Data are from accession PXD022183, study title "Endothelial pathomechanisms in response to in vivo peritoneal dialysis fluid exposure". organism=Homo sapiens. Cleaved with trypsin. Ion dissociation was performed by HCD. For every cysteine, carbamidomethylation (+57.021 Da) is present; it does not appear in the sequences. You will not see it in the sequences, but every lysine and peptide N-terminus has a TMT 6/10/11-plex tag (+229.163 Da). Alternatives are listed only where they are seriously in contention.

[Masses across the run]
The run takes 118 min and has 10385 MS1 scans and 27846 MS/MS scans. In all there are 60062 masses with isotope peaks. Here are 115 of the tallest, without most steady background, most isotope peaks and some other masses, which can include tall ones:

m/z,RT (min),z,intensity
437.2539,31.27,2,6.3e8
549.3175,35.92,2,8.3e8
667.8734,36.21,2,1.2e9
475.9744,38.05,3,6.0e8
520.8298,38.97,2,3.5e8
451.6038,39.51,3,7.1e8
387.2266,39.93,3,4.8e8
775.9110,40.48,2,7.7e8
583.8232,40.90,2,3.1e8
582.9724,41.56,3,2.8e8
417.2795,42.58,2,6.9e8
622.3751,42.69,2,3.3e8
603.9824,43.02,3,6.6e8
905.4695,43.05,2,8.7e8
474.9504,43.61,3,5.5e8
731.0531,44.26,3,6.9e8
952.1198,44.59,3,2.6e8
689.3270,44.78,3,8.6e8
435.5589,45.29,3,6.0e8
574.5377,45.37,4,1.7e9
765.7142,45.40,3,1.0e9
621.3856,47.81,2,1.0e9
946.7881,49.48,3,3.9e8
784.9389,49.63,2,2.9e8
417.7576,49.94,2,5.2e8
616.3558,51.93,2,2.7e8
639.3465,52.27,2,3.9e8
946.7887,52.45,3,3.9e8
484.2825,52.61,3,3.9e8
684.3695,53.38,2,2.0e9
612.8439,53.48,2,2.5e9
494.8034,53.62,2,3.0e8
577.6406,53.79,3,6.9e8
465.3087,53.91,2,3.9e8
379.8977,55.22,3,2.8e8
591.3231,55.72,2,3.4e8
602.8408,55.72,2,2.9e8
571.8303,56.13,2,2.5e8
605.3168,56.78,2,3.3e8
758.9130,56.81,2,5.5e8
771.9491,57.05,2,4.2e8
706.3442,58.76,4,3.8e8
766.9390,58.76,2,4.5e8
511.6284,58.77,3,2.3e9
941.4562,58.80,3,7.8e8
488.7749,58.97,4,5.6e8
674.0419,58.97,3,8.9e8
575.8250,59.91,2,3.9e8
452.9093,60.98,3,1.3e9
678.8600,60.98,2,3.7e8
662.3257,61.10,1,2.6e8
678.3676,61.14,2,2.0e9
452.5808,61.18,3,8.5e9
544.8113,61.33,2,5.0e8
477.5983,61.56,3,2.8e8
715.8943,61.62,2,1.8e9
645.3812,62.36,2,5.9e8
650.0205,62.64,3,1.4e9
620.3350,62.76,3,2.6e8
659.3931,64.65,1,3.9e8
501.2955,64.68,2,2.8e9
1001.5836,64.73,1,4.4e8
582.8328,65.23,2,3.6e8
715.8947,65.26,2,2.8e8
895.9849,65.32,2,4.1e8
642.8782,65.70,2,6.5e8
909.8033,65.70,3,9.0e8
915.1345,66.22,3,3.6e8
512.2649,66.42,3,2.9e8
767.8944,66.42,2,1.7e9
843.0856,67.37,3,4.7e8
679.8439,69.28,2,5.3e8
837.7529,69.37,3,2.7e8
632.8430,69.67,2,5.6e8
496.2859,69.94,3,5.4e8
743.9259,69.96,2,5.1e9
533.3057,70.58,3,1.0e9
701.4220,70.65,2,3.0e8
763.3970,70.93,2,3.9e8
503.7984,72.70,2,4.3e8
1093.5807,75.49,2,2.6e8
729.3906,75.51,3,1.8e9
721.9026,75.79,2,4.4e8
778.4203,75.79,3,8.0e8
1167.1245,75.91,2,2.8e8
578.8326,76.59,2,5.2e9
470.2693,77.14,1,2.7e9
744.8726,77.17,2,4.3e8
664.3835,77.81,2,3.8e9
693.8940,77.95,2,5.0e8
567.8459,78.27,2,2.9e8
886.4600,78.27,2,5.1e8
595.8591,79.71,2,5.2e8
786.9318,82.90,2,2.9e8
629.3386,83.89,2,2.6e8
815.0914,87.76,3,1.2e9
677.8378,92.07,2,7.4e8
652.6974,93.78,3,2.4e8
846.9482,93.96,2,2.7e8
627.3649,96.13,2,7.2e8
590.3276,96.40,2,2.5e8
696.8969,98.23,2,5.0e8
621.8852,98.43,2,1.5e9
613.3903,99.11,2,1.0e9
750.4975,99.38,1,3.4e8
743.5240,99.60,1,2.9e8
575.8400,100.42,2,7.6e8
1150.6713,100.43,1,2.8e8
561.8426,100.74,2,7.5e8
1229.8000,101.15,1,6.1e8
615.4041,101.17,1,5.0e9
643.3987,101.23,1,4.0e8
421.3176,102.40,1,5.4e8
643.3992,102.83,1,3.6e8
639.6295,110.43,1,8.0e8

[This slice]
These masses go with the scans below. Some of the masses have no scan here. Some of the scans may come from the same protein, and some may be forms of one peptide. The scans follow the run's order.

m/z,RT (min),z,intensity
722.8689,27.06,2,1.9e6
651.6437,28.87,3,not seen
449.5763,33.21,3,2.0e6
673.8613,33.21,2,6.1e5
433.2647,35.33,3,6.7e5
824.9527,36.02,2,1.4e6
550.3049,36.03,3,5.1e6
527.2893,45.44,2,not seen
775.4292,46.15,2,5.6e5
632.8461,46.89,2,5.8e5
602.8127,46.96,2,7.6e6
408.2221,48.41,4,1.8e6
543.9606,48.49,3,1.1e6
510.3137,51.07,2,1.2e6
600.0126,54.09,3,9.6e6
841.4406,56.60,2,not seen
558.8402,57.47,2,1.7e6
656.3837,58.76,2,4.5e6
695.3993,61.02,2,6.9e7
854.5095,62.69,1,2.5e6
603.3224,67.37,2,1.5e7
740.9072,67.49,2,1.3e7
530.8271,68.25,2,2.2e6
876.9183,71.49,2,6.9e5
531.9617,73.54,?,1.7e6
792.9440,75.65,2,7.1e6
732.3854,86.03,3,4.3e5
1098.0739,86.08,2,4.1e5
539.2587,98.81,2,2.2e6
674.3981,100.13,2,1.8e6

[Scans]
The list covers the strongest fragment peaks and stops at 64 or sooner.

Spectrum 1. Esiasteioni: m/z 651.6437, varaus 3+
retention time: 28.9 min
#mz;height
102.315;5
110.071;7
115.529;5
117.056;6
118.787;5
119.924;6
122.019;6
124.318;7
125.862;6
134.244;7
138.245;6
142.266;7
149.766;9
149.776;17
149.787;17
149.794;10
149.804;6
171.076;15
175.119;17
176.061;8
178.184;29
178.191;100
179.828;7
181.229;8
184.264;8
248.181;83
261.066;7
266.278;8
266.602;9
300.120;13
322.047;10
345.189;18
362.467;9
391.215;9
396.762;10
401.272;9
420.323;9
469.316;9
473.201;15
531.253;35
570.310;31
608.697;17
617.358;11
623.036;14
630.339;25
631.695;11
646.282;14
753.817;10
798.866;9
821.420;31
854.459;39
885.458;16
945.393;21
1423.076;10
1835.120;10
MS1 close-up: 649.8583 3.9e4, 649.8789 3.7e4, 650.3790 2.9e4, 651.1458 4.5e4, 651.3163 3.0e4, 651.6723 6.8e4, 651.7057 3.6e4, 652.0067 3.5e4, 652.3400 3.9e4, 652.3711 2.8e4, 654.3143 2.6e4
Labelled peaks: none made
Peptide candidates: unassigned

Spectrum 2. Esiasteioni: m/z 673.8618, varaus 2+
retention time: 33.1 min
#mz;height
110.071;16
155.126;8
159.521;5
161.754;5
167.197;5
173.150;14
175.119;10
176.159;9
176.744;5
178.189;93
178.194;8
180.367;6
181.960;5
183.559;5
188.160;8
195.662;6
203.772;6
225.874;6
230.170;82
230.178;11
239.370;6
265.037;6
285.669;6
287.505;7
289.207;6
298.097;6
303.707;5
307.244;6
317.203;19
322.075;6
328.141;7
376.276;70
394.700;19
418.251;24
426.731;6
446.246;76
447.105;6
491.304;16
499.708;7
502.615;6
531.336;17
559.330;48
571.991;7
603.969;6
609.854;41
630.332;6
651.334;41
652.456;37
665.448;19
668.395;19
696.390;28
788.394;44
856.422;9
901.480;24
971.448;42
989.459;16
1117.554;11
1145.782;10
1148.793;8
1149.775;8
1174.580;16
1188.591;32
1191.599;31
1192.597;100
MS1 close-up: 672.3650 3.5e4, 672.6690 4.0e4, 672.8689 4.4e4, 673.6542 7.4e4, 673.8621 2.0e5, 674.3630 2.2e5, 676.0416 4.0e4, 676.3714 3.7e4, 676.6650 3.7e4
Labelled peaks:
- 376.276: y1 +K
- 491.304: y2 +D
- 651.334: y3 +C
- 788.394: y4 +H
- 394.700: y4++
- 901.480: y5 +L
- 317.203: b1 +S
- 446.246: b2 +E
- 559.330: b3 +L
- 696.390: b4 +H
- 856.422: b5 +C
- 971.448: b6 +D
- 289.207: a1
- 418.251: a2
- 531.336: a3
- 668.395: a4
- 298.097: internal HC
- 110.071: immonium H
- 230.170: tag ion
Peptide candidates: {"SELHCDK": 0.99}

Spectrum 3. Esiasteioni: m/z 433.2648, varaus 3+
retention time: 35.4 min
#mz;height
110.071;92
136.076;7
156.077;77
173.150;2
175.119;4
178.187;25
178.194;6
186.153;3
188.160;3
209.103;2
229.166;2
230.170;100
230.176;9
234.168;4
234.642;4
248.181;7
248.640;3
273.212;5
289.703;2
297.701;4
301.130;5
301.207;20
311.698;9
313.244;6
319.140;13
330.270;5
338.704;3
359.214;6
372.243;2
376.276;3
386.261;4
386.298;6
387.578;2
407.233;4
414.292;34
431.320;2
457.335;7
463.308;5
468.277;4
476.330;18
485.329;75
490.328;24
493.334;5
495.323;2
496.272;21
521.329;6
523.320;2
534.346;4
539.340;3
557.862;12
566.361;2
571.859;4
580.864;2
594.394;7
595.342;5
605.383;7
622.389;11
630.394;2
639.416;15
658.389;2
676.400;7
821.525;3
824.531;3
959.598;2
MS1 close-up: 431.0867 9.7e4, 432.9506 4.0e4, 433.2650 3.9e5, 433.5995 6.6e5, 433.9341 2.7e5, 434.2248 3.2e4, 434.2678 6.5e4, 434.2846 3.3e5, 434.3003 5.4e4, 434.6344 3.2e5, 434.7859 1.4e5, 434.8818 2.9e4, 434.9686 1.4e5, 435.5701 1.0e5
Labelled peaks:
- 156.077: y1 +H
- 319.140: y2 +Y
- 676.400: y3 +K
- 338.704: y3++
- 407.233: y4++ +H
- 301.207: b1 +A
- 414.292: b2 +L
- 485.329: b3 +A
- 622.389: b4 +H
- 311.698: b4++
- 490.328: b5++ +K
- 571.859: b6++ +Y
- 301.130: y2-H2O
- 658.389: y3-H2O
- 273.212: a1
- 386.298: a2
- 457.335: a3
- 594.394: a4
- 209.103: internal AH
- 493.334: internal KY-CO
- 495.323: internal HK
- 521.329: internal KY
- 566.361: internal AHK
- 110.071: immonium H
- 136.076: immonium Y
- 230.170: tag ion
Peptide candidates: {"ALAHKYH": 0.99}

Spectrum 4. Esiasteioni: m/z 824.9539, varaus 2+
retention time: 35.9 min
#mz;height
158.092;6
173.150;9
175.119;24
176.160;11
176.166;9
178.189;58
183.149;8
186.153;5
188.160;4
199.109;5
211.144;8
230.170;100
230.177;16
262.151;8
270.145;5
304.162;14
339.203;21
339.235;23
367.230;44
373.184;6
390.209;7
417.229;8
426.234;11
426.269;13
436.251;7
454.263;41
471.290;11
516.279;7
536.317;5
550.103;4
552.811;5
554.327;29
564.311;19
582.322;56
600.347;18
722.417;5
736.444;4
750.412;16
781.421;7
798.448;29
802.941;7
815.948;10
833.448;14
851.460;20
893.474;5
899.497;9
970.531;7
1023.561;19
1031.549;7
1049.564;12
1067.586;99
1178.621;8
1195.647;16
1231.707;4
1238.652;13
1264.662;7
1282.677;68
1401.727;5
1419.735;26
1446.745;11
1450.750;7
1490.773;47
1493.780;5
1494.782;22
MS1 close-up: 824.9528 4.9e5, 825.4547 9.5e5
Labelled peaks:
- 175.119: y1 +R
- 262.151: y2 +S
- 390.209: y3 +Q
- 600.347: y5 +PL
- 798.448: y7 +PT
- 899.497: y8 +T
- 970.531: y9 +A
- 1067.586: y10 +P
- 1195.647: y11 +Q
- 1282.677: y12 +S
- 367.230: b1 +H
- 454.263: b2 +S
- 582.322: b3 +Q
- 750.412: b5 +PA
- 851.460: b6 +T
- 426.234: b6++
- 1049.564: b8 +PT
- 158.092: y1-NH3
- 373.184: y3-NH3
- 781.421: y7-NH3
- 1178.621: y11-NH3
- 1264.662: y12-H2O
- 436.251: b2-H2O
- 564.311: b3-H2O
- 833.448: b6-H2O
- 417.229: b6-H2O++
- 1031.549: b8-H2O
- 516.279: b8-H2O++
- 339.235: a1
- 426.269: a2
- 554.327: a3
- 722.417: a5
- 815.948: p-H2O++
- 183.149: internal PL-CO
- 199.109: internal TP
- 211.144: internal PL
- 270.145: internal PAT
- 339.203: internal PLQ
- 230.170: tag ion
Peptide candidates: {"HSQPATPTPLQSR": 0.99}

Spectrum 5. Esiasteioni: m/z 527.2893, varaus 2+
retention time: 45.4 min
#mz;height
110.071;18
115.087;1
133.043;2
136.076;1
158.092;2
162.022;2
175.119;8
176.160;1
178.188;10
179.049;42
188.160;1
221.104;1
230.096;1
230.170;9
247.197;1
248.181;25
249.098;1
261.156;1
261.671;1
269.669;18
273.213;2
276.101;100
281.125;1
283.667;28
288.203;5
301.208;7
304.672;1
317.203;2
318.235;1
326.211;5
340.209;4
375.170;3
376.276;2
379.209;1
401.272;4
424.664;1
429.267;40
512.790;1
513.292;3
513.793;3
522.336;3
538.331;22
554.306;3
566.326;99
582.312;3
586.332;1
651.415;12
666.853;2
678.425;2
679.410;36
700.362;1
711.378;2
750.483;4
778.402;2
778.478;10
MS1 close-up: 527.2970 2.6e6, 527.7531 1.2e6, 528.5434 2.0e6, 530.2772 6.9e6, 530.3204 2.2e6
Labelled peaks:
- 179.049: y1 +C
- 276.101: y2 +P
- 375.170: y3 +V
- 301.208: b1 +A
- 429.267: b2 +Q
- 566.326: b3 +H
- 679.410: b4 +I
- 340.209: b4++
- 778.478: b5 +V
- 273.213: a1
- 401.272: a2
- 538.331: a3
- 651.415: a4
- 750.483: a5
- 379.209: internal QHI
- 110.071: immonium H
- 133.043: immonium C(cam)
- 230.170: tag ion
Peptide candidates: {"AQHIVPC": 0.98}

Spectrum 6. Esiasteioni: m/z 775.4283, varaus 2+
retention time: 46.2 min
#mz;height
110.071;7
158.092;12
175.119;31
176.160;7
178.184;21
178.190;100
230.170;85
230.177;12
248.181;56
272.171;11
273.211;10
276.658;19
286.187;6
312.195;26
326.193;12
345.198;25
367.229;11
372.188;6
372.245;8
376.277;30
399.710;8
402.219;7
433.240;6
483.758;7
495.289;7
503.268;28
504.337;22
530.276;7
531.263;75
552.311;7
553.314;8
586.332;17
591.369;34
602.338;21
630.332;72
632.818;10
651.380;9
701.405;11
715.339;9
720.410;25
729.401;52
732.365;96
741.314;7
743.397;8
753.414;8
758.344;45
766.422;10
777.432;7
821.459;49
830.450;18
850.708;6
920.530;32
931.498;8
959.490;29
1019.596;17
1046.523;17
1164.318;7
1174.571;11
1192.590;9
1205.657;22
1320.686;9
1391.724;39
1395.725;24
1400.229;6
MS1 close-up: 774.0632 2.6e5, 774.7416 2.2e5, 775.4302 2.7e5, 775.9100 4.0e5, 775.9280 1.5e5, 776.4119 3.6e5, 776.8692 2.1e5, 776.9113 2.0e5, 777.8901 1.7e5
Labelled peaks:
- 376.277: y1 +K
- 504.337: y2 +Q
- 591.369: y3 +S
- 720.410: y4 +E
- 821.459: y5 +T
- 920.530: y6 +V
- 1019.596: y7 +V
- 1205.657: y9 +GE
- 345.198: b1 +N(+0.98)
- 402.219: b2 +G
- 531.263: b3 +E
- 630.332: b4 +V
- 729.401: b5 +V
- 830.450: b6 +T
- 959.490: b7 +E
- 1046.523: b8 +S
- 1174.571: b9 +Q
- 503.268: a3
- 602.338: a4
- 701.405: a5
- 931.498: a7
- 766.422: p-H2O++
- 230.170: tag ion
Peptide candidates: {"N(+0.98)GEVVTESQK": 0.99}

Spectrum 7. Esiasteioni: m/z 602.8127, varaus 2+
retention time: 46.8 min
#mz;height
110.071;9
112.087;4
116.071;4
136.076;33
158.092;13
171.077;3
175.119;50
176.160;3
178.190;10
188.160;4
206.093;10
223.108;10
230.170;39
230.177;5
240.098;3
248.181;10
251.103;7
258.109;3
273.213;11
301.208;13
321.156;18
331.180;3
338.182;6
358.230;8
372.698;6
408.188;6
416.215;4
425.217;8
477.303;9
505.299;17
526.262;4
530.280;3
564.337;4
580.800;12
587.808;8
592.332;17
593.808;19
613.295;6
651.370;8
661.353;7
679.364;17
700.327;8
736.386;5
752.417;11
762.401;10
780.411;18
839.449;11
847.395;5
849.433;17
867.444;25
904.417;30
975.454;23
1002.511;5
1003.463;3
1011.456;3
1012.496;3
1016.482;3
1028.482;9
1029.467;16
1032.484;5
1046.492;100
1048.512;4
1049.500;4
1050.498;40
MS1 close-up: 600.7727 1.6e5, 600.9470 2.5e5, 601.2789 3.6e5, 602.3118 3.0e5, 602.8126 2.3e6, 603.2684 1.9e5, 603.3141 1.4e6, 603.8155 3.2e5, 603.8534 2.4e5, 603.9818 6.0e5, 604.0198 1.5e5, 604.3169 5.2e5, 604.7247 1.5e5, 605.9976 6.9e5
Labelled peaks:
- 175.119: y1 +R
- 338.182: y2 +Y
- 425.217: y3 +S
- 526.262: y4 +T
- 613.295: y5 +S
- 700.327: y6 +S
- 847.395: y7 +F
- 904.417: y8 +G
- 301.208: b1 +A
- 358.230: b2 +G
- 505.299: b3 +F
- 592.332: b4 +S
- 679.364: b5 +S
- 780.411: b6 +T
- 867.444: b7 +S
- 158.092: y1-NH3
- 321.156: y2-NH3
- 408.188: y3-NH3
- 661.353: b5-H2O
- 762.401: b6-H2O
- 849.433: b7-H2O
- 1012.496: b8-H2O
- 273.213: a1
- 477.303: a3
- 564.337: a4
- 651.370: a5
- 752.417: a6
- 839.449: a7
- 593.808: p-H2O++
- 223.108: internal SY-CO
- 251.103: internal SY
- 112.087: immonium R-NH3
- 136.076: immonium Y
- 230.170: tag ion
Peptide candidates: {"AGFSSTSYR": 0.99}

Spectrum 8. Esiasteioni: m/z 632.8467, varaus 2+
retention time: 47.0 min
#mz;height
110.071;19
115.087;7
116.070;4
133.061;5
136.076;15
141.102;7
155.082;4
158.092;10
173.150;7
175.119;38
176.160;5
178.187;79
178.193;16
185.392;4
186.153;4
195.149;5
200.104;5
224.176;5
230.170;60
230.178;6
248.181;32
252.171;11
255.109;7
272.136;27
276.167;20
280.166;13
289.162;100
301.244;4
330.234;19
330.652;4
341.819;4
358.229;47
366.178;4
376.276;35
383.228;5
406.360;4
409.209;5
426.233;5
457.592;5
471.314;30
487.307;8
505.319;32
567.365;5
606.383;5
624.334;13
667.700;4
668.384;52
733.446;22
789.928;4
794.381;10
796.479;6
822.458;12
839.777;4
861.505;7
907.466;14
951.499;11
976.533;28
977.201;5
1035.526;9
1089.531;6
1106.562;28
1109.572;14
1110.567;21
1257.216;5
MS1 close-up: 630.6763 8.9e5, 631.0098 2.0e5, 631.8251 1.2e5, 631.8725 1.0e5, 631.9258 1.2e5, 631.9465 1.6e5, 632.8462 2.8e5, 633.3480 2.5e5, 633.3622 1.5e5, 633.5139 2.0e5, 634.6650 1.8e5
Labelled peaks:
- 175.119: y1 +R
- 289.162: y2 +N
- 794.381: y6
- 907.466: y7 +L
- 358.229: b1 +Q
- 471.314: b2 +L
- 733.446: b4 +YV
- 861.505: b5 +Q
- 976.533: b6 +D
- 158.092: y1-NH3
- 272.136: y2-NH3
- 330.234: a1
- 606.383: a3
- 624.334: p-NH3++
- 136.076: immonium Y
- 230.170: tag ion
Peptide candidates: {"QLYVQDNR": 0.98}

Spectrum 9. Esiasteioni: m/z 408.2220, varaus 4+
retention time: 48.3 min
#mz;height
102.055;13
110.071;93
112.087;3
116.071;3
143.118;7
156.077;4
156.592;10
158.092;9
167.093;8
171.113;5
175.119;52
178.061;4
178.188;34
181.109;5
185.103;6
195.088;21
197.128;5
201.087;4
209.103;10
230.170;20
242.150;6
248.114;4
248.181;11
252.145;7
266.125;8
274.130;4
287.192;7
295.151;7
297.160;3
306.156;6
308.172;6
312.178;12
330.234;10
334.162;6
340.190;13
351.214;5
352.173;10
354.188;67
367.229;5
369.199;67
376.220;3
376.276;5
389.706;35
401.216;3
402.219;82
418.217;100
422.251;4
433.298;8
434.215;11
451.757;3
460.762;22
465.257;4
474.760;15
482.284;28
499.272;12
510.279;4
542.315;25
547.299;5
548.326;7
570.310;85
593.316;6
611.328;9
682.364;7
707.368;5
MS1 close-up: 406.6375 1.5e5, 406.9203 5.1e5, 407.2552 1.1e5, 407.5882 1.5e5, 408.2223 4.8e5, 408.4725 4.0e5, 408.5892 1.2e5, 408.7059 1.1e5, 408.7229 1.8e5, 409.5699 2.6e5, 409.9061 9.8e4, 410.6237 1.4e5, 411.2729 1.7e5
Labelled peaks:
- 175.119: y1 +R
- 312.178: y2 +H
- 156.592: y2++
- 369.199: y3 +G
- 185.103: y3++
- 482.284: y4 +L
- 611.328: y5 +E
- 682.364: y6 +A
- 287.192: b1 +G
- 402.219: b2 +D
- 499.272: b3 +P
- 570.310: b4 +A
- 707.368: b5 +H
- 354.188: b5++
- 389.706: b6++ +A
- 418.217: b7++ +G
- 474.760: b8++ +L
- 510.279: b9++ +A
- 158.092: y1-NH3
- 295.151: y2-NH3
- 352.173: y3-NH3
- 465.257: y4-NH3
- 593.316: y5-H2O
- 297.160: y5-H2O++
- 542.315: a4
- 143.118: internal GL-CO
- 167.093: internal GH-CO
- 171.113: internal GL
- 181.109: internal AH-CO
- 195.088: internal GH
- 201.087: internal AE
- 209.103: internal AH
- 242.150: internal AGL
- 266.125: internal HAG
- 306.156: internal PAH
- 308.172: internal LGH
- 434.215: internal PAHAG
- 547.299: internal PAHAGL
- 102.055: immonium E
- 110.071: immonium H
- 112.087: immonium R-NH3
- 230.170: tag ion
Peptide candidates: {"GDPAHAGLAELGHR": 0.99}

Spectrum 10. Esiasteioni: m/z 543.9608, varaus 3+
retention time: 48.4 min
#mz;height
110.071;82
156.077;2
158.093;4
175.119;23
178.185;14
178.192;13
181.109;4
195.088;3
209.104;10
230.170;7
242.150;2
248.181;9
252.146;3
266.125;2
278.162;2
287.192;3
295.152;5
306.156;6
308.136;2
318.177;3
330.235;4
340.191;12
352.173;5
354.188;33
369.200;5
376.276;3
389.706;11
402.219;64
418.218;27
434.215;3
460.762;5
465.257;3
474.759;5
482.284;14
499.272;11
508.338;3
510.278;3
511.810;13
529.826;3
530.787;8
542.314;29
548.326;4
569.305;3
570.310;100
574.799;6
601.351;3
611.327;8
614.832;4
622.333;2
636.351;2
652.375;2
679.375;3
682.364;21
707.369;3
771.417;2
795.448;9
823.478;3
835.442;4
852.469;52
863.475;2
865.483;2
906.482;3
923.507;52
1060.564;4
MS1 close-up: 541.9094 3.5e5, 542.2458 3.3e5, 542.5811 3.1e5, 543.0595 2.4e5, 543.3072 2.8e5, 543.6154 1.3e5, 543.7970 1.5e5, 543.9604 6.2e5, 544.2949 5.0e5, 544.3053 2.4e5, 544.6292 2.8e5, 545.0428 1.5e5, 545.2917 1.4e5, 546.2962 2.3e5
The same neutral mass as scan 9, in a different charge state and at about the same time. The peaks in common include scan 9's b7++, b8++, b9++, y1, y3, y4, y5 and y6.
Labelled peaks:
- 175.119: y1 +R
- 369.200: y3 +GH
- 482.284: y4 +L
- 611.327: y5 +E
- 682.364: y6 +A
- 795.448: y7 +L
- 852.469: y8 +G
- 923.507: y9 +A
- 1060.564: y10 +H
- 530.787: y10++
- 614.832: y12++ +PA
- 287.192: b1 +G
- 402.219: b2 +D
- 499.272: b3 +P
- 570.310: b4 +A
- 707.369: b5 +H
- 354.188: b5++
- 389.706: b6++ +A
- 418.218: b7++ +G
- 474.759: b8++ +L
- 510.278: b9++ +A
- 574.799: b10++ +E
- 158.093: y1-NH3
- 295.152: y2-NH3
- 352.173: y3-NH3
- 465.257: y4-NH3
- 906.482: y9-NH3
- 622.333: b11-H2O++
- 542.314: a4
- 679.375: a5
- 181.109: internal AH-CO
- 195.088: internal GH
- 209.104: internal AH
- 242.150: internal AGL
- 266.125: internal HAG
- 306.156: internal PAH
- 434.215: internal PAHAG
- 110.071: immonium H
- 230.170: tag ion
Peptide candidates: {"GDPAHAGLAELGHR": 0.99}

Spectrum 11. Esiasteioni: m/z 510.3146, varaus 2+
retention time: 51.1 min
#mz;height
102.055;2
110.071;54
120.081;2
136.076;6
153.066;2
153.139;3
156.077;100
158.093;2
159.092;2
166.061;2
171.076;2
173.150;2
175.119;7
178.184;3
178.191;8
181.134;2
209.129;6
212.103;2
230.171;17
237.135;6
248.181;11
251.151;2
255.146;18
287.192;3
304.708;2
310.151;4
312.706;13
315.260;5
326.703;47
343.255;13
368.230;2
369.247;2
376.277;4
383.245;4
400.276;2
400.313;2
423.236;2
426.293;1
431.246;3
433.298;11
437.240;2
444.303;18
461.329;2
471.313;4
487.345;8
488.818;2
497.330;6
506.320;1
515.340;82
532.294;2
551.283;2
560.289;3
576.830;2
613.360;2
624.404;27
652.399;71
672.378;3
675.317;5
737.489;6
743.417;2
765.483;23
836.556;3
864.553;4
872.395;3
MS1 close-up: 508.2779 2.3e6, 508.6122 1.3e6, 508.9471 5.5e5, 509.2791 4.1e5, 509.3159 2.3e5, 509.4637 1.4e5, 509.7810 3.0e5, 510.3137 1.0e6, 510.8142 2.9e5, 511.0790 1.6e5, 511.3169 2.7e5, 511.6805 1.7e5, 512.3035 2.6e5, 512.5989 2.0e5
Labelled peaks:
- 156.077: y1 +H
- 255.146: y2 +V
- 368.230: y3 +L
- 343.255: b1 +I
- 444.303: b2 +T
- 515.340: b3 +A
- 652.399: b4 +H
- 326.703: b4++
- 765.483: b5 +L
- 383.245: b5++
- 864.553: b6 +V
- 237.135: y2-H2O
- 426.293: b2-H2O
- 497.330: b3-H2O
- 315.260: a1
- 487.345: a3
- 624.404: a4
- 737.489: a5
- 836.556: a6
- 251.151: internal HL
- 310.151: internal TAH
- 423.236: internal TAHL
- 110.071: immonium H
- 230.171: tag ion
Peptide candidates: {"ITAHLVH": 0.98}

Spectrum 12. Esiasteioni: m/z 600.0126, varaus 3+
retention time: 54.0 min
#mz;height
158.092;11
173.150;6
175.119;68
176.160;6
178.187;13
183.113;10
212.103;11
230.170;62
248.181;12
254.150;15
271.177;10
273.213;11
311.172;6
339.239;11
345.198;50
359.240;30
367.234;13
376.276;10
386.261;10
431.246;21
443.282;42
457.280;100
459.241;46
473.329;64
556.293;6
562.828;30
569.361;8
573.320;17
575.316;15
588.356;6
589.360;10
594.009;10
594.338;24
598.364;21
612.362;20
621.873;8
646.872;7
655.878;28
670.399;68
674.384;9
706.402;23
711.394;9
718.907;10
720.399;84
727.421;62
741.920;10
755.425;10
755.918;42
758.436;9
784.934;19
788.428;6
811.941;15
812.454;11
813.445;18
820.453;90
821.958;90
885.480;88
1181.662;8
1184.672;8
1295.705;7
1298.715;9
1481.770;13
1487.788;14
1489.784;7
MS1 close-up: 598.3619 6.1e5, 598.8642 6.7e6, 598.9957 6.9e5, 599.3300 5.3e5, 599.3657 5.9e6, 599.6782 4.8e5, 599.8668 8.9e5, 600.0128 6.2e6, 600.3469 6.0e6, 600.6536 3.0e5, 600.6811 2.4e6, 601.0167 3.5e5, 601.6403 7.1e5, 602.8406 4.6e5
Labelled peaks:
- 175.119: y1 +R
- 359.240: y3 +AL
- 575.316: y5 +SE
- 674.384: y6 +V
- 788.428: y7 +N
- 885.480: y8 +P
- 621.873: y9++ +K
- 670.399: y10++ +P
- 727.421: y11++ +N
- 345.198: b1 +D
- 459.241: b2 +N
- 556.293: b3 +P
- 457.280: b4++ +K
- 562.828: b6++ +PN
- 612.362: b7++ +V
- 655.878: b8++ +S
- 720.399: b9++ +E
- 755.918: b10++ +A
- 812.454: b11++ +L
- 158.092: y1-NH3
- 271.177: y2-NH3
- 718.907: y11-NH3++
- 646.872: b8-H2O++
- 711.394: b9-H2O++
- 431.246: a2
- 594.009: p-H2O+++
- 594.338: p-NH3+++
- 212.103: internal NP
- 311.172: internal PNV
- 569.361: internal NPK
- 230.170: tag ion
Peptide candidates: {"DNPKPNVSEALR": 0.99}

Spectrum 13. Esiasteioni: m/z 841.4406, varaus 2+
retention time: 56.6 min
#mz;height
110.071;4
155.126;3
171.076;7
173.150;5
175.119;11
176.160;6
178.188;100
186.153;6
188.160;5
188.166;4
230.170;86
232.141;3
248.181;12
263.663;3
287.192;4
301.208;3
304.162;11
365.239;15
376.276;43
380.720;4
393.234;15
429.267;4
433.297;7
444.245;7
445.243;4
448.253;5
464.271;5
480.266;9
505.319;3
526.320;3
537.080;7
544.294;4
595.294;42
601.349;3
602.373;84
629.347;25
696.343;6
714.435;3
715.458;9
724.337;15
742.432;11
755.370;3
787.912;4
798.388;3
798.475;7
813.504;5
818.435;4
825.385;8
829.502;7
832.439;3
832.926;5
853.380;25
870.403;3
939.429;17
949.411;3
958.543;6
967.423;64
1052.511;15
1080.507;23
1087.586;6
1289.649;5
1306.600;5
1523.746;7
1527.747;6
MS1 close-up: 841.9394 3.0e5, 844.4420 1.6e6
Labelled peaks:
- 376.276: y1 +K
- 505.319: y2 +E
- 602.373: y3 +P
- 715.458: y4 +L
- 829.502: y5 +N
- 958.543: y6 +E
- 1087.586: y7 +E
- 544.294: y7++
- 1289.649: y9 +SD
- 393.234: b1 +Y
- 480.266: b2 +S
- 595.294: b3 +D
- 724.337: b4 +E
- 853.380: b5 +E
- 967.423: b6 +N
- 1080.507: b7 +L
- 1306.600: b9 +PE
- 949.411: b6-H2O
- 365.239: a1
- 696.343: a4
- 825.385: a5
- 939.429: a6
- 1052.511: a7
- 832.439: p-H2O++
- 832.926: p-NH3++
- 230.170: tag ion
Peptide candidates: {"YSDEENLPEK": 0.99}

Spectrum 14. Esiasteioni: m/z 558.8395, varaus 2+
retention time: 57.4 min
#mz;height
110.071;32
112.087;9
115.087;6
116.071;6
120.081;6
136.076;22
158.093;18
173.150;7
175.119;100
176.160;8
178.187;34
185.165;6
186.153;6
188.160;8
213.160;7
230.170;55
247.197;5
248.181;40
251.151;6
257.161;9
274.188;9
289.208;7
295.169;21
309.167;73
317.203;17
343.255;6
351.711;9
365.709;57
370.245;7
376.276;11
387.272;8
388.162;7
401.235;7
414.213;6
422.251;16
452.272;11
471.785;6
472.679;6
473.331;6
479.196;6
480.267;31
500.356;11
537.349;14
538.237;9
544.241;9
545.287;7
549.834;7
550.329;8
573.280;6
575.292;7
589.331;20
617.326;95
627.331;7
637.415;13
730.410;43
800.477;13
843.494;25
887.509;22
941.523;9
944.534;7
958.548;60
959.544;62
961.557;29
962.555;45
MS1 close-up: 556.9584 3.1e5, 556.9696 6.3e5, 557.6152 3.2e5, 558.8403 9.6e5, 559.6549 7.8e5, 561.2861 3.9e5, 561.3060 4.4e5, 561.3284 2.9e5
Labelled peaks:
- 175.119: y1 +R
- 274.188: y2 +V
- 387.272: y3 +L
- 500.356: y4 +L
- 637.415: y5 +H
- 800.477: y6 +Y
- 317.203: b1 +S
- 480.267: b2 +Y
- 617.326: b3 +H
- 730.410: b4 +L
- 365.709: b4++
- 843.494: b5 +L
- 422.251: b5++
- 471.785: b6++ +V
- 158.093: y1-NH3
- 257.161: y2-NH3
- 370.245: y3-NH3
- 289.208: a1
- 452.272: a2
- 589.331: a3
- 549.834: p-H2O++
- 550.329: p-NH3++
- 185.165: internal LV-CO
- 213.160: internal LV
- 251.151: internal HL
- 414.213: internal YHL
- 110.071: immonium H
- 112.087: immonium R-NH3
- 136.076: immonium Y
- 230.170: tag ion
Peptide candidates: {"SYHLLVR": 0.99}

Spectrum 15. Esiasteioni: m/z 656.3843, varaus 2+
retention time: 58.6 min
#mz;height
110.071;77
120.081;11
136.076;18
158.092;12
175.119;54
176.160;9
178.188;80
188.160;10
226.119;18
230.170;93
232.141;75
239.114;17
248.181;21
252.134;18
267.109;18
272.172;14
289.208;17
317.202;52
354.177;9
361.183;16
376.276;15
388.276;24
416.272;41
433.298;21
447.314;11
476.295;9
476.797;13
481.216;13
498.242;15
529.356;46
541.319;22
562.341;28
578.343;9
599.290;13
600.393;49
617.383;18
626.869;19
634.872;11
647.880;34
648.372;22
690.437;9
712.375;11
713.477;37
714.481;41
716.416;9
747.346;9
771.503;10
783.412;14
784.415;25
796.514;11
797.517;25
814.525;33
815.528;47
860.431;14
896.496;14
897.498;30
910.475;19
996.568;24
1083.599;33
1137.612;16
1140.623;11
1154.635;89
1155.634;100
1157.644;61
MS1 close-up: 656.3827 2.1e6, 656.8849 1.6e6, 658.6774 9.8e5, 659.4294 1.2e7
Labelled peaks:
- 175.119: y1 +R
- 232.141: y2 +G
- 361.183: y3 +E
- 498.242: y4 +H
- 599.290: y5 +T
- 712.375: y6 +L
- 783.412: y7 +A
- 896.496: y8 +L
- 317.202: b1 +S
- 416.272: b2 +V
- 529.356: b3 +L
- 600.393: b4 +A
- 713.477: b5 +L
- 814.525: b6 +T
- 476.295: b7++ +H
- 158.092: y1-NH3
- 481.216: y4-NH3
- 796.514: b6-H2O
- 289.208: a1
- 388.276: a2
- 110.071: immonium H
- 230.170: tag ion
Peptide candidates: {"SVLALTHEGR": 0.99}

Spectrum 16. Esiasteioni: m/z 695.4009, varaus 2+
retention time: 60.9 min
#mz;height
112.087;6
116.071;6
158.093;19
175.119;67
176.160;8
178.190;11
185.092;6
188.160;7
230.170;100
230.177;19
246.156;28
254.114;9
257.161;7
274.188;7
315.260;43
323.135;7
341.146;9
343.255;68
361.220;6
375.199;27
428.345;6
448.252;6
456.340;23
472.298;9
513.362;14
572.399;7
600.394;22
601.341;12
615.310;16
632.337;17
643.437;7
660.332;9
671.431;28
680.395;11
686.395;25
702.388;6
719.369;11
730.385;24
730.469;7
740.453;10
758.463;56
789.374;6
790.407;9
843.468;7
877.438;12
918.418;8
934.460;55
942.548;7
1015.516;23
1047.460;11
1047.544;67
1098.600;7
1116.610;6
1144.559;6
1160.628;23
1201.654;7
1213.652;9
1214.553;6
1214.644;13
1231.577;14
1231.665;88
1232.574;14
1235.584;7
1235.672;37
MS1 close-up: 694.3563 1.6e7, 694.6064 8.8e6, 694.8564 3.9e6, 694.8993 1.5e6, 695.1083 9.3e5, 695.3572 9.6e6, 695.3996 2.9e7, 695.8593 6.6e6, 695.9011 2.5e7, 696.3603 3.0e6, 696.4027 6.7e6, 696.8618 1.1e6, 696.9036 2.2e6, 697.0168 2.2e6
Labelled peaks:
- 175.119: y1 +R
- 274.188: y2 +V
- 361.220: y3 +S
- 448.252: y4 +S
- 632.337: y6 +PS
- 719.369: y7 +S
- 790.407: y8 +A
- 877.438: y9 +S
- 934.460: y10 +G
- 1047.544: y11 +L
- 343.255: b1 +L
- 456.340: b2 +L
- 513.362: b3 +G
- 600.394: b4 +S
- 671.431: b5 +A
- 758.463: b6 +S
- 942.548: b8 +PS
- 1116.610: b10 +SS
- 158.093: y1-NH3
- 257.161: y2-NH3
- 615.310: y6-NH3
- 740.453: b6-H2O
- 1098.600: b10-H2O
- 315.260: a1
- 428.345: a2
- 572.399: a4
- 643.437: a5
- 730.469: a6
- 686.395: p-H2O++
- 185.092: internal SP
- 112.087: immonium R-NH3
- 230.170: tag ion
Peptide candidates: {"LLGSASPSSSVR": 0.99}
Looks chimeric with: IEEELGDEAR [z=2] - y2 246.156, y3 375.199, b2 472.298, b3 601.341, y6 660.332, b4 730.385, y7 789.374, b5 843.468, y8 918.418, b7 1015.516, y9 1047.460, b8 1144.559

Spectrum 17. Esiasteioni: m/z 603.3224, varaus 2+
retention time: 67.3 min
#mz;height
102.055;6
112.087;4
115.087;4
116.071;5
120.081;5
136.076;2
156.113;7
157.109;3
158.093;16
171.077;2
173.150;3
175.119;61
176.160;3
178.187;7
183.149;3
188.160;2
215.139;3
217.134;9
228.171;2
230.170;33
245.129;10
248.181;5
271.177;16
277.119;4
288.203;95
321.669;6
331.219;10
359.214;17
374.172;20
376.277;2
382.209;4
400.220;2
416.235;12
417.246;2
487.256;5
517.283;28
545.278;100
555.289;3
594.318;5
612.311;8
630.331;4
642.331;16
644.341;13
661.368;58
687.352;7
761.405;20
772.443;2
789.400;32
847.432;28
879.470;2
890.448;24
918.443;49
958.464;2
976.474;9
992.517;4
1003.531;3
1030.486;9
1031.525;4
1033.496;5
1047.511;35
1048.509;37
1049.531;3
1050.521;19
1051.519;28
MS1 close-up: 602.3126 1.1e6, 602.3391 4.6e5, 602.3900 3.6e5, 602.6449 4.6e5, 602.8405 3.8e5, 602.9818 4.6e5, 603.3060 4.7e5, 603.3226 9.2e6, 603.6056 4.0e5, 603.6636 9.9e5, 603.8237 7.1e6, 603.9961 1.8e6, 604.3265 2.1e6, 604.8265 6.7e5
Labelled peaks:
- 175.119: y1 +R
- 288.203: y2 +L
- 417.246: y3 +E
- 661.368: y5 +PF
- 847.432: y7 +GE
- 359.214: b1 +E
- 416.235: b2 +G
- 545.278: b3 +E
- 642.331: b4 +P
- 789.400: b5 +F
- 918.443: b6 +E
- 1031.525: b7 +L
- 157.109: y1-H2O
- 158.093: y1-NH3
- 271.177: y2-NH3
- 400.220: y3-NH3
- 644.341: y5-NH3
- 331.219: a1
- 517.283: a3
- 761.405: a5
- 890.448: a6
- 1003.531: a7
- 594.318: p-H2O++
- 217.134: internal PF-CO
- 245.129: internal PF
- 277.119: internal FE
- 374.172: internal EPF
- 487.256: internal PFEL
- 102.055: immonium E
- 112.087: immonium R-NH3
- 120.081: immonium F
- 230.170: tag ion
Peptide candidates: {"EGEPFELR": 0.99}

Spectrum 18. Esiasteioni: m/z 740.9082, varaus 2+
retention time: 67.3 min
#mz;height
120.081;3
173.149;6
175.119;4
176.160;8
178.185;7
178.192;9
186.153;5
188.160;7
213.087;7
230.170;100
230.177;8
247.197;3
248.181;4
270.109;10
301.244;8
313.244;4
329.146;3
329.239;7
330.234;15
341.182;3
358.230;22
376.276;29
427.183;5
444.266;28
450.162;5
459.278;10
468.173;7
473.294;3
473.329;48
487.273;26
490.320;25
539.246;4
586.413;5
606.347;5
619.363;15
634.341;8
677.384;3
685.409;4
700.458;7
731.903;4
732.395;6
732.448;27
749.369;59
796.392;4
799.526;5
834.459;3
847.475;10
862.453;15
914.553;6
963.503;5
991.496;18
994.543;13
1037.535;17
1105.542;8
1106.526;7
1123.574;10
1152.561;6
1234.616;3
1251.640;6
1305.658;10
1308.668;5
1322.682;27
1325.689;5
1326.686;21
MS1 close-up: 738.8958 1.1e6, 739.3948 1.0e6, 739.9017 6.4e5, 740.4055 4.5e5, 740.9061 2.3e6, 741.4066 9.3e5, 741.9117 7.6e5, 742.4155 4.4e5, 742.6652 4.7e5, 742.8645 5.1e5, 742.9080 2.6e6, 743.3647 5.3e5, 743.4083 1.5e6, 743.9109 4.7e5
Labelled peaks:
- 376.276: y1 +K
- 490.320: y2 +N
- 619.363: y3 +E
- 732.448: y4 +L
- 847.475: y5 +D
- 994.543: y6 +F
- 358.230: b1 +Q
- 487.273: b2 +E
- 634.341: b3 +F
- 749.369: b4 +D
- 862.453: b5 +L
- 991.496: b6 +E
- 1105.542: b7 +N
- 473.294: y2-NH3
- 330.234: a1
- 459.278: a2
- 606.347: a3
- 834.459: a5
- 963.503: a6
- 731.903: p-H2O++
- 732.395: p-NH3++
- 120.081: immonium F
- 230.170: tag ion
Peptide candidates: {"QEFDLENK": 0.99}

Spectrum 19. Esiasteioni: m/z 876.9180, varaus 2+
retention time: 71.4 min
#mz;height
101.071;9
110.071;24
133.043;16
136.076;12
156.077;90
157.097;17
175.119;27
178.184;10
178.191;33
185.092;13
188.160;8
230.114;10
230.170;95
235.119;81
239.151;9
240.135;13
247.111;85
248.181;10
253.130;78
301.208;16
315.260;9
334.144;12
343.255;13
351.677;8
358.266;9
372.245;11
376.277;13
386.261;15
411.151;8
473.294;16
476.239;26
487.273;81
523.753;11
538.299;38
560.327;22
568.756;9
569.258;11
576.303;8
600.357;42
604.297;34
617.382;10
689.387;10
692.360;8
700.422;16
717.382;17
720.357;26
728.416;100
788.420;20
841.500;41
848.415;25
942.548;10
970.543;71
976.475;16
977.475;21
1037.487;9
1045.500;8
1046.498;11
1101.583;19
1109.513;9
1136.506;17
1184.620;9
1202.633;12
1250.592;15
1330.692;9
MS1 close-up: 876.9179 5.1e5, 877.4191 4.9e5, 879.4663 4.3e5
Labelled peaks:
- 247.111: y2 +PM
- 334.144: y3 +S
- 386.261: b2 +GV
- 473.294: b3 +S
- 560.327: b4 +S
- 720.357: b5 +C
- 848.415: b6 +Q
- 976.475: b7 +Q
- 1136.506: b8 +C
- 358.266: a2
- 692.360: a5
- 101.071: immonium Q
- 133.043: immonium C(cam)
- 230.170: tag ion
Peptide candidates: {"GVSSCQQCLAVSPM": 0.99}

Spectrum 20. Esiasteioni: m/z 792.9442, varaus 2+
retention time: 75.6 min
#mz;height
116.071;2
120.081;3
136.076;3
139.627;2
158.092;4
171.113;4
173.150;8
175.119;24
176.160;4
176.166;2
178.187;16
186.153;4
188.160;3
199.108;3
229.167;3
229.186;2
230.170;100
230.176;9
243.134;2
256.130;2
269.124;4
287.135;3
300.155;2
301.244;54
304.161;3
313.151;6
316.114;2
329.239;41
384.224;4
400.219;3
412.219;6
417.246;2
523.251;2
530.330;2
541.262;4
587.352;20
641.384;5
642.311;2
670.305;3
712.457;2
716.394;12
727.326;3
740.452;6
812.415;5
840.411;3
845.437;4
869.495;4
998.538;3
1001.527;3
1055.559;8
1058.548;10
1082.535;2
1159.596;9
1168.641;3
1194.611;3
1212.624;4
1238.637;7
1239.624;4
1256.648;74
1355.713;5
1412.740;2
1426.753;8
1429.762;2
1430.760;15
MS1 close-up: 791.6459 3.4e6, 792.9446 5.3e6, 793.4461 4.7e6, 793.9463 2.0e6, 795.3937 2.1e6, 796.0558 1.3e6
Labelled peaks:
- 175.119: y1 +R
- 304.161: y2 +E
- 417.246: y3 +L
- 530.330: y4 +L
- 587.352: y5 +G
- 716.394: y6 +E
- 845.437: y7 +E
- 1001.527: y9 +GV
- 1058.548: y10 +G
- 1159.596: y11 +T
- 1256.648: y12 +P
- 329.239: b1 +V
- 641.384: b5
- 740.452: b6 +V
- 869.495: b7 +E
- 998.538: b8 +E
- 1055.559: b9 +G
- 1168.641: b10 +L
- 158.092: y1-NH3
- 287.135: y2-NH3
- 400.219: y3-NH3
- 1238.637: y12-H2O
- 1239.624: y12-NH3
- 301.244: a1
- 712.457: a6
- 171.113: internal GL
- 199.108: internal PT
- 243.134: internal LE
- 256.130: internal PTG
- 300.155: internal EGL
- 313.151: internal PTGG
- 316.114: internal EEG
- 412.219: internal PTGGV
- 541.262: internal PTGGVE
- 230.170: tag ion
Peptide candidates: {"VPTGGVEEGLLER": 0.99}

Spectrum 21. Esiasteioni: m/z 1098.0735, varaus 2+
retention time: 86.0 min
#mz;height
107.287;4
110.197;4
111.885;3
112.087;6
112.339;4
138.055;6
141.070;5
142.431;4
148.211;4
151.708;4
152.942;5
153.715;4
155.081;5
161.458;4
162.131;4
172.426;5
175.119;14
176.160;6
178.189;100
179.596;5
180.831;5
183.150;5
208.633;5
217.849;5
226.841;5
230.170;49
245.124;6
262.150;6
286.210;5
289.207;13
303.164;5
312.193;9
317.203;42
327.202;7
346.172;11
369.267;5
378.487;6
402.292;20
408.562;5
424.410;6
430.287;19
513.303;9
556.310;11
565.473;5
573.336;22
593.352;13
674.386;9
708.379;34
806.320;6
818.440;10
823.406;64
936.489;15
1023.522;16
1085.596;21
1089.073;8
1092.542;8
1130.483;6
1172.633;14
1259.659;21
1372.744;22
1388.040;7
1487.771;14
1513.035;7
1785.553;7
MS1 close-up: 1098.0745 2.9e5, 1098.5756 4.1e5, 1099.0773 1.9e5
Labelled peaks:
- 175.119: y1 +R
- 262.150: y2 +S
- 573.336: y5 +PLT
- 674.386: y6 +T
- 818.440: y8 +GS
- 1085.596: y11 +PGL
- 1172.633: y12 +S
- 1259.659: y13 +S
- 1372.744: y14 +I
- 1487.771: y15 +D
- 317.203: b1 +S
- 430.287: b2 +I
- 593.352: b3 +Y
- 708.379: b4 +D
- 823.406: b5 +D
- 936.489: b6 +I
- 1023.522: b7 +S
- 245.124: y2-NH3
- 346.172: y3-NH3
- 556.310: y5-NH3
- 1092.542: b8-H2O
- 289.207: a1
- 402.292: a2
- 1089.073: p-H2O++
- 155.081: internal PG
- 312.193: internal TPL
- 112.087: immonium R-NH3
- 230.170: tag ion
Peptide candidates: {"SIYDDISSPGLGSTPLTSR": 0.99}

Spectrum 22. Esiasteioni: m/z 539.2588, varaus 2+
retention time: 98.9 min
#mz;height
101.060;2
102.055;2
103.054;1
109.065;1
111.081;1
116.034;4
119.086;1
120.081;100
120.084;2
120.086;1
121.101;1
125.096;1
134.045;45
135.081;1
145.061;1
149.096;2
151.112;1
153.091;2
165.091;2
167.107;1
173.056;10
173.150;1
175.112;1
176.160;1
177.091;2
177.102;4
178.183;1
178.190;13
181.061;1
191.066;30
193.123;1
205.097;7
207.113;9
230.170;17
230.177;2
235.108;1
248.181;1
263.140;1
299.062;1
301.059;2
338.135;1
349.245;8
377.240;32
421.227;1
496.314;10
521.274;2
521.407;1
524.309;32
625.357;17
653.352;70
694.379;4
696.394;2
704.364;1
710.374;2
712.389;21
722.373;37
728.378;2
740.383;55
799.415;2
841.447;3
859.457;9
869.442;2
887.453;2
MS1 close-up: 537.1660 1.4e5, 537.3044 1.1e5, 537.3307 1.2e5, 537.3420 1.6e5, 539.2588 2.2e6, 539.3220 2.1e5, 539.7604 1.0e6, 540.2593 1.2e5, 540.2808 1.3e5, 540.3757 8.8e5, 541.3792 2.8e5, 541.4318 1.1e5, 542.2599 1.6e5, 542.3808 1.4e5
Labelled peaks:
- 134.045: y1 +D
- 191.066: y2 +G
- 338.135: y3 +F
- 377.240: b1 +F
- 524.309: b2 +F
- 653.352: b3 +E
- 740.383: b4 +S
- 887.453: b5 +F
- 116.034: y1-H2O
- 173.056: y2-H2O
- 722.373: b4-H2O
- 869.442: b5-H2O
- 349.245: a1
- 496.314: a2
- 625.357: a3
- 712.389: a4
- 859.457: a5
- 177.102: internal FG-CO
- 205.097: internal FG
- 207.113: internal SF-CO
- 235.108: internal SF
- 102.055: immonium E
- 120.081: immonium F
- 230.170: tag ion
Peptide candidates: {"FFESFGD": 0.98}

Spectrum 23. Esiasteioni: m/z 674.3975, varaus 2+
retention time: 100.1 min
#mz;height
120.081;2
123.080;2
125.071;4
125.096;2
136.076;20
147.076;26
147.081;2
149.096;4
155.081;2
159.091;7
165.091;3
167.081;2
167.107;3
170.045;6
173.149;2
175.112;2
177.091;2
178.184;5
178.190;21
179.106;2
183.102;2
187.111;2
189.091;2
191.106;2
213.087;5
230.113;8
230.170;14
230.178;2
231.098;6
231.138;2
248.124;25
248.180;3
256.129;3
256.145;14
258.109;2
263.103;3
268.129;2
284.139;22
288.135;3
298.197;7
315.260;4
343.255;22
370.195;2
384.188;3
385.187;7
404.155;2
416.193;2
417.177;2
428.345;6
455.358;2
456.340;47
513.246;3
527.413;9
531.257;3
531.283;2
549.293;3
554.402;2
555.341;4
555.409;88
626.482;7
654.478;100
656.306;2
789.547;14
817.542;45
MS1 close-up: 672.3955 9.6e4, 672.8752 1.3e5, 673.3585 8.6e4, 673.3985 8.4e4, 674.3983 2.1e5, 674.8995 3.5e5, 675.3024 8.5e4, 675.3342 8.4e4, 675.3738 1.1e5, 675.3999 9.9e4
Labelled peaks:
- 147.076: y1 +Q
- 248.124: y2 +T
- 531.257: y4 +PW
- 343.255: b1 +L
- 456.340: b2 +L
- 555.409: b3 +V
- 654.478: b4 +V
- 817.542: b5 +Y
- 230.113: y2-H2O
- 231.098: y2-NH3
- 416.193: y3-H2O
- 417.177: y3-NH3
- 513.246: y4-H2O
- 315.260: a1
- 428.345: a2
- 527.413: a3
- 626.482: a4
- 789.547: a5
- 256.145: internal PW-CO
- 284.139: internal PW
- 288.135: internal WT
- 385.187: internal PWT
- 136.076: immonium Y
- 159.091: immonium W
- 230.170: tag ion
Peptide candidates: {"LLVVYPWTQ": 0.99}

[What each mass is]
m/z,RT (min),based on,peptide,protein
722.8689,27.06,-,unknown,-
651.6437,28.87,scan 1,unknown,-
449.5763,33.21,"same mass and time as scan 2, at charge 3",SELHCDK,HBB (or a close relative)
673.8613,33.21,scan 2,SELHCDK,HBB (or a close relative)
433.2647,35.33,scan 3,ALAHKYH,HBB (or a close relative)
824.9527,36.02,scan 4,HSQPATPTPLQSR,PDLIM7
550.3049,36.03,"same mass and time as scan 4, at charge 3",HSQPATPTPLQSR,PDLIM7
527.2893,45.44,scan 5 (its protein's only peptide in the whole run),AQHIVPC,RPA2 (rests on one peptide)
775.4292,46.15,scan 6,N(+0.98)GEVVTESQK,PRPH
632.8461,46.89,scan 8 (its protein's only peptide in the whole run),QLYVQDNR,DOCK1 (rests on one peptide)
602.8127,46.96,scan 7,AGFSSTSYR,PRPH
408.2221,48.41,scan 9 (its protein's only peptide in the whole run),GDPAHAGLAELGHR,PBXIP1 (rests on one peptide)
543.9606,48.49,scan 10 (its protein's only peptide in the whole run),GDPAHAGLAELGHR,PBXIP1 (rests on one peptide)
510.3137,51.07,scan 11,ITAHLVH,ACAA2
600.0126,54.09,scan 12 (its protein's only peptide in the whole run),DNPKPNVSEALR,KGD4 (rests on one peptide)
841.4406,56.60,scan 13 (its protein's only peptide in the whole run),YSDEENLPEK,AIF1L (rests on one peptide)
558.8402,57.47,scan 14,SYHLLVR,PTGFRN
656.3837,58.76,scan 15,SVLALTHEGR,PTGFRN
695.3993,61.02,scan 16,LLGSASPSSSVR,PRPH
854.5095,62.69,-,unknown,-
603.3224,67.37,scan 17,EGEPFELR,PTGFRN
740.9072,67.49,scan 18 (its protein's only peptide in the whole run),QEFDLENK,PGM5 (rests on one peptide)
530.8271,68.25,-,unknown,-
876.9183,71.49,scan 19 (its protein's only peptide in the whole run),GVSSCQQCLAVSPM,ITGB3 (rests on one peptide)
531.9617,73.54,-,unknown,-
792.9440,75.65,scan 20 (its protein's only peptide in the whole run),VPTGGVEEGLLER,Immunoglobulin delta heavy chain (P0DOX3) (or a close relative) (rests on one peptide)
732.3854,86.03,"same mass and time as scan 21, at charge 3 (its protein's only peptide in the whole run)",SIYDDISSPGLGSTPLTSR,NUP35 (rests on one peptide)
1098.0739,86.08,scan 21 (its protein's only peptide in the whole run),SIYDDISSPGLGSTPLTSR,NUP35 (rests on one peptide)
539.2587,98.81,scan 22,FFESFGD,HBB (or a close relative)
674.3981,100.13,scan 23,LLVVYPWTQ,HBB (or a close relative)

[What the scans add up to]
- Scans 2, 3, 22 and 23: 4 peptides of Hemoglobin subunit beta (HBB, P68871). These scans cover residues 32-40, 42-48, 90-96 and 141-147 of its 147 residues. Each could also come from a close relative.
- Scans 6, 7 and 16: 3 peptides of Peripherin (PRPH, P41219). These scans cover residues 10-18, 45-56 and 447-456 of its 470 residues.
- Scans 14, 15 and 17: 3 peptides of Prostaglandin F2 receptor negative regulator (PTGFRN, Q9P2B2). These scans cover residues 161-168, 195-204 and 355-361 of its 879 residues.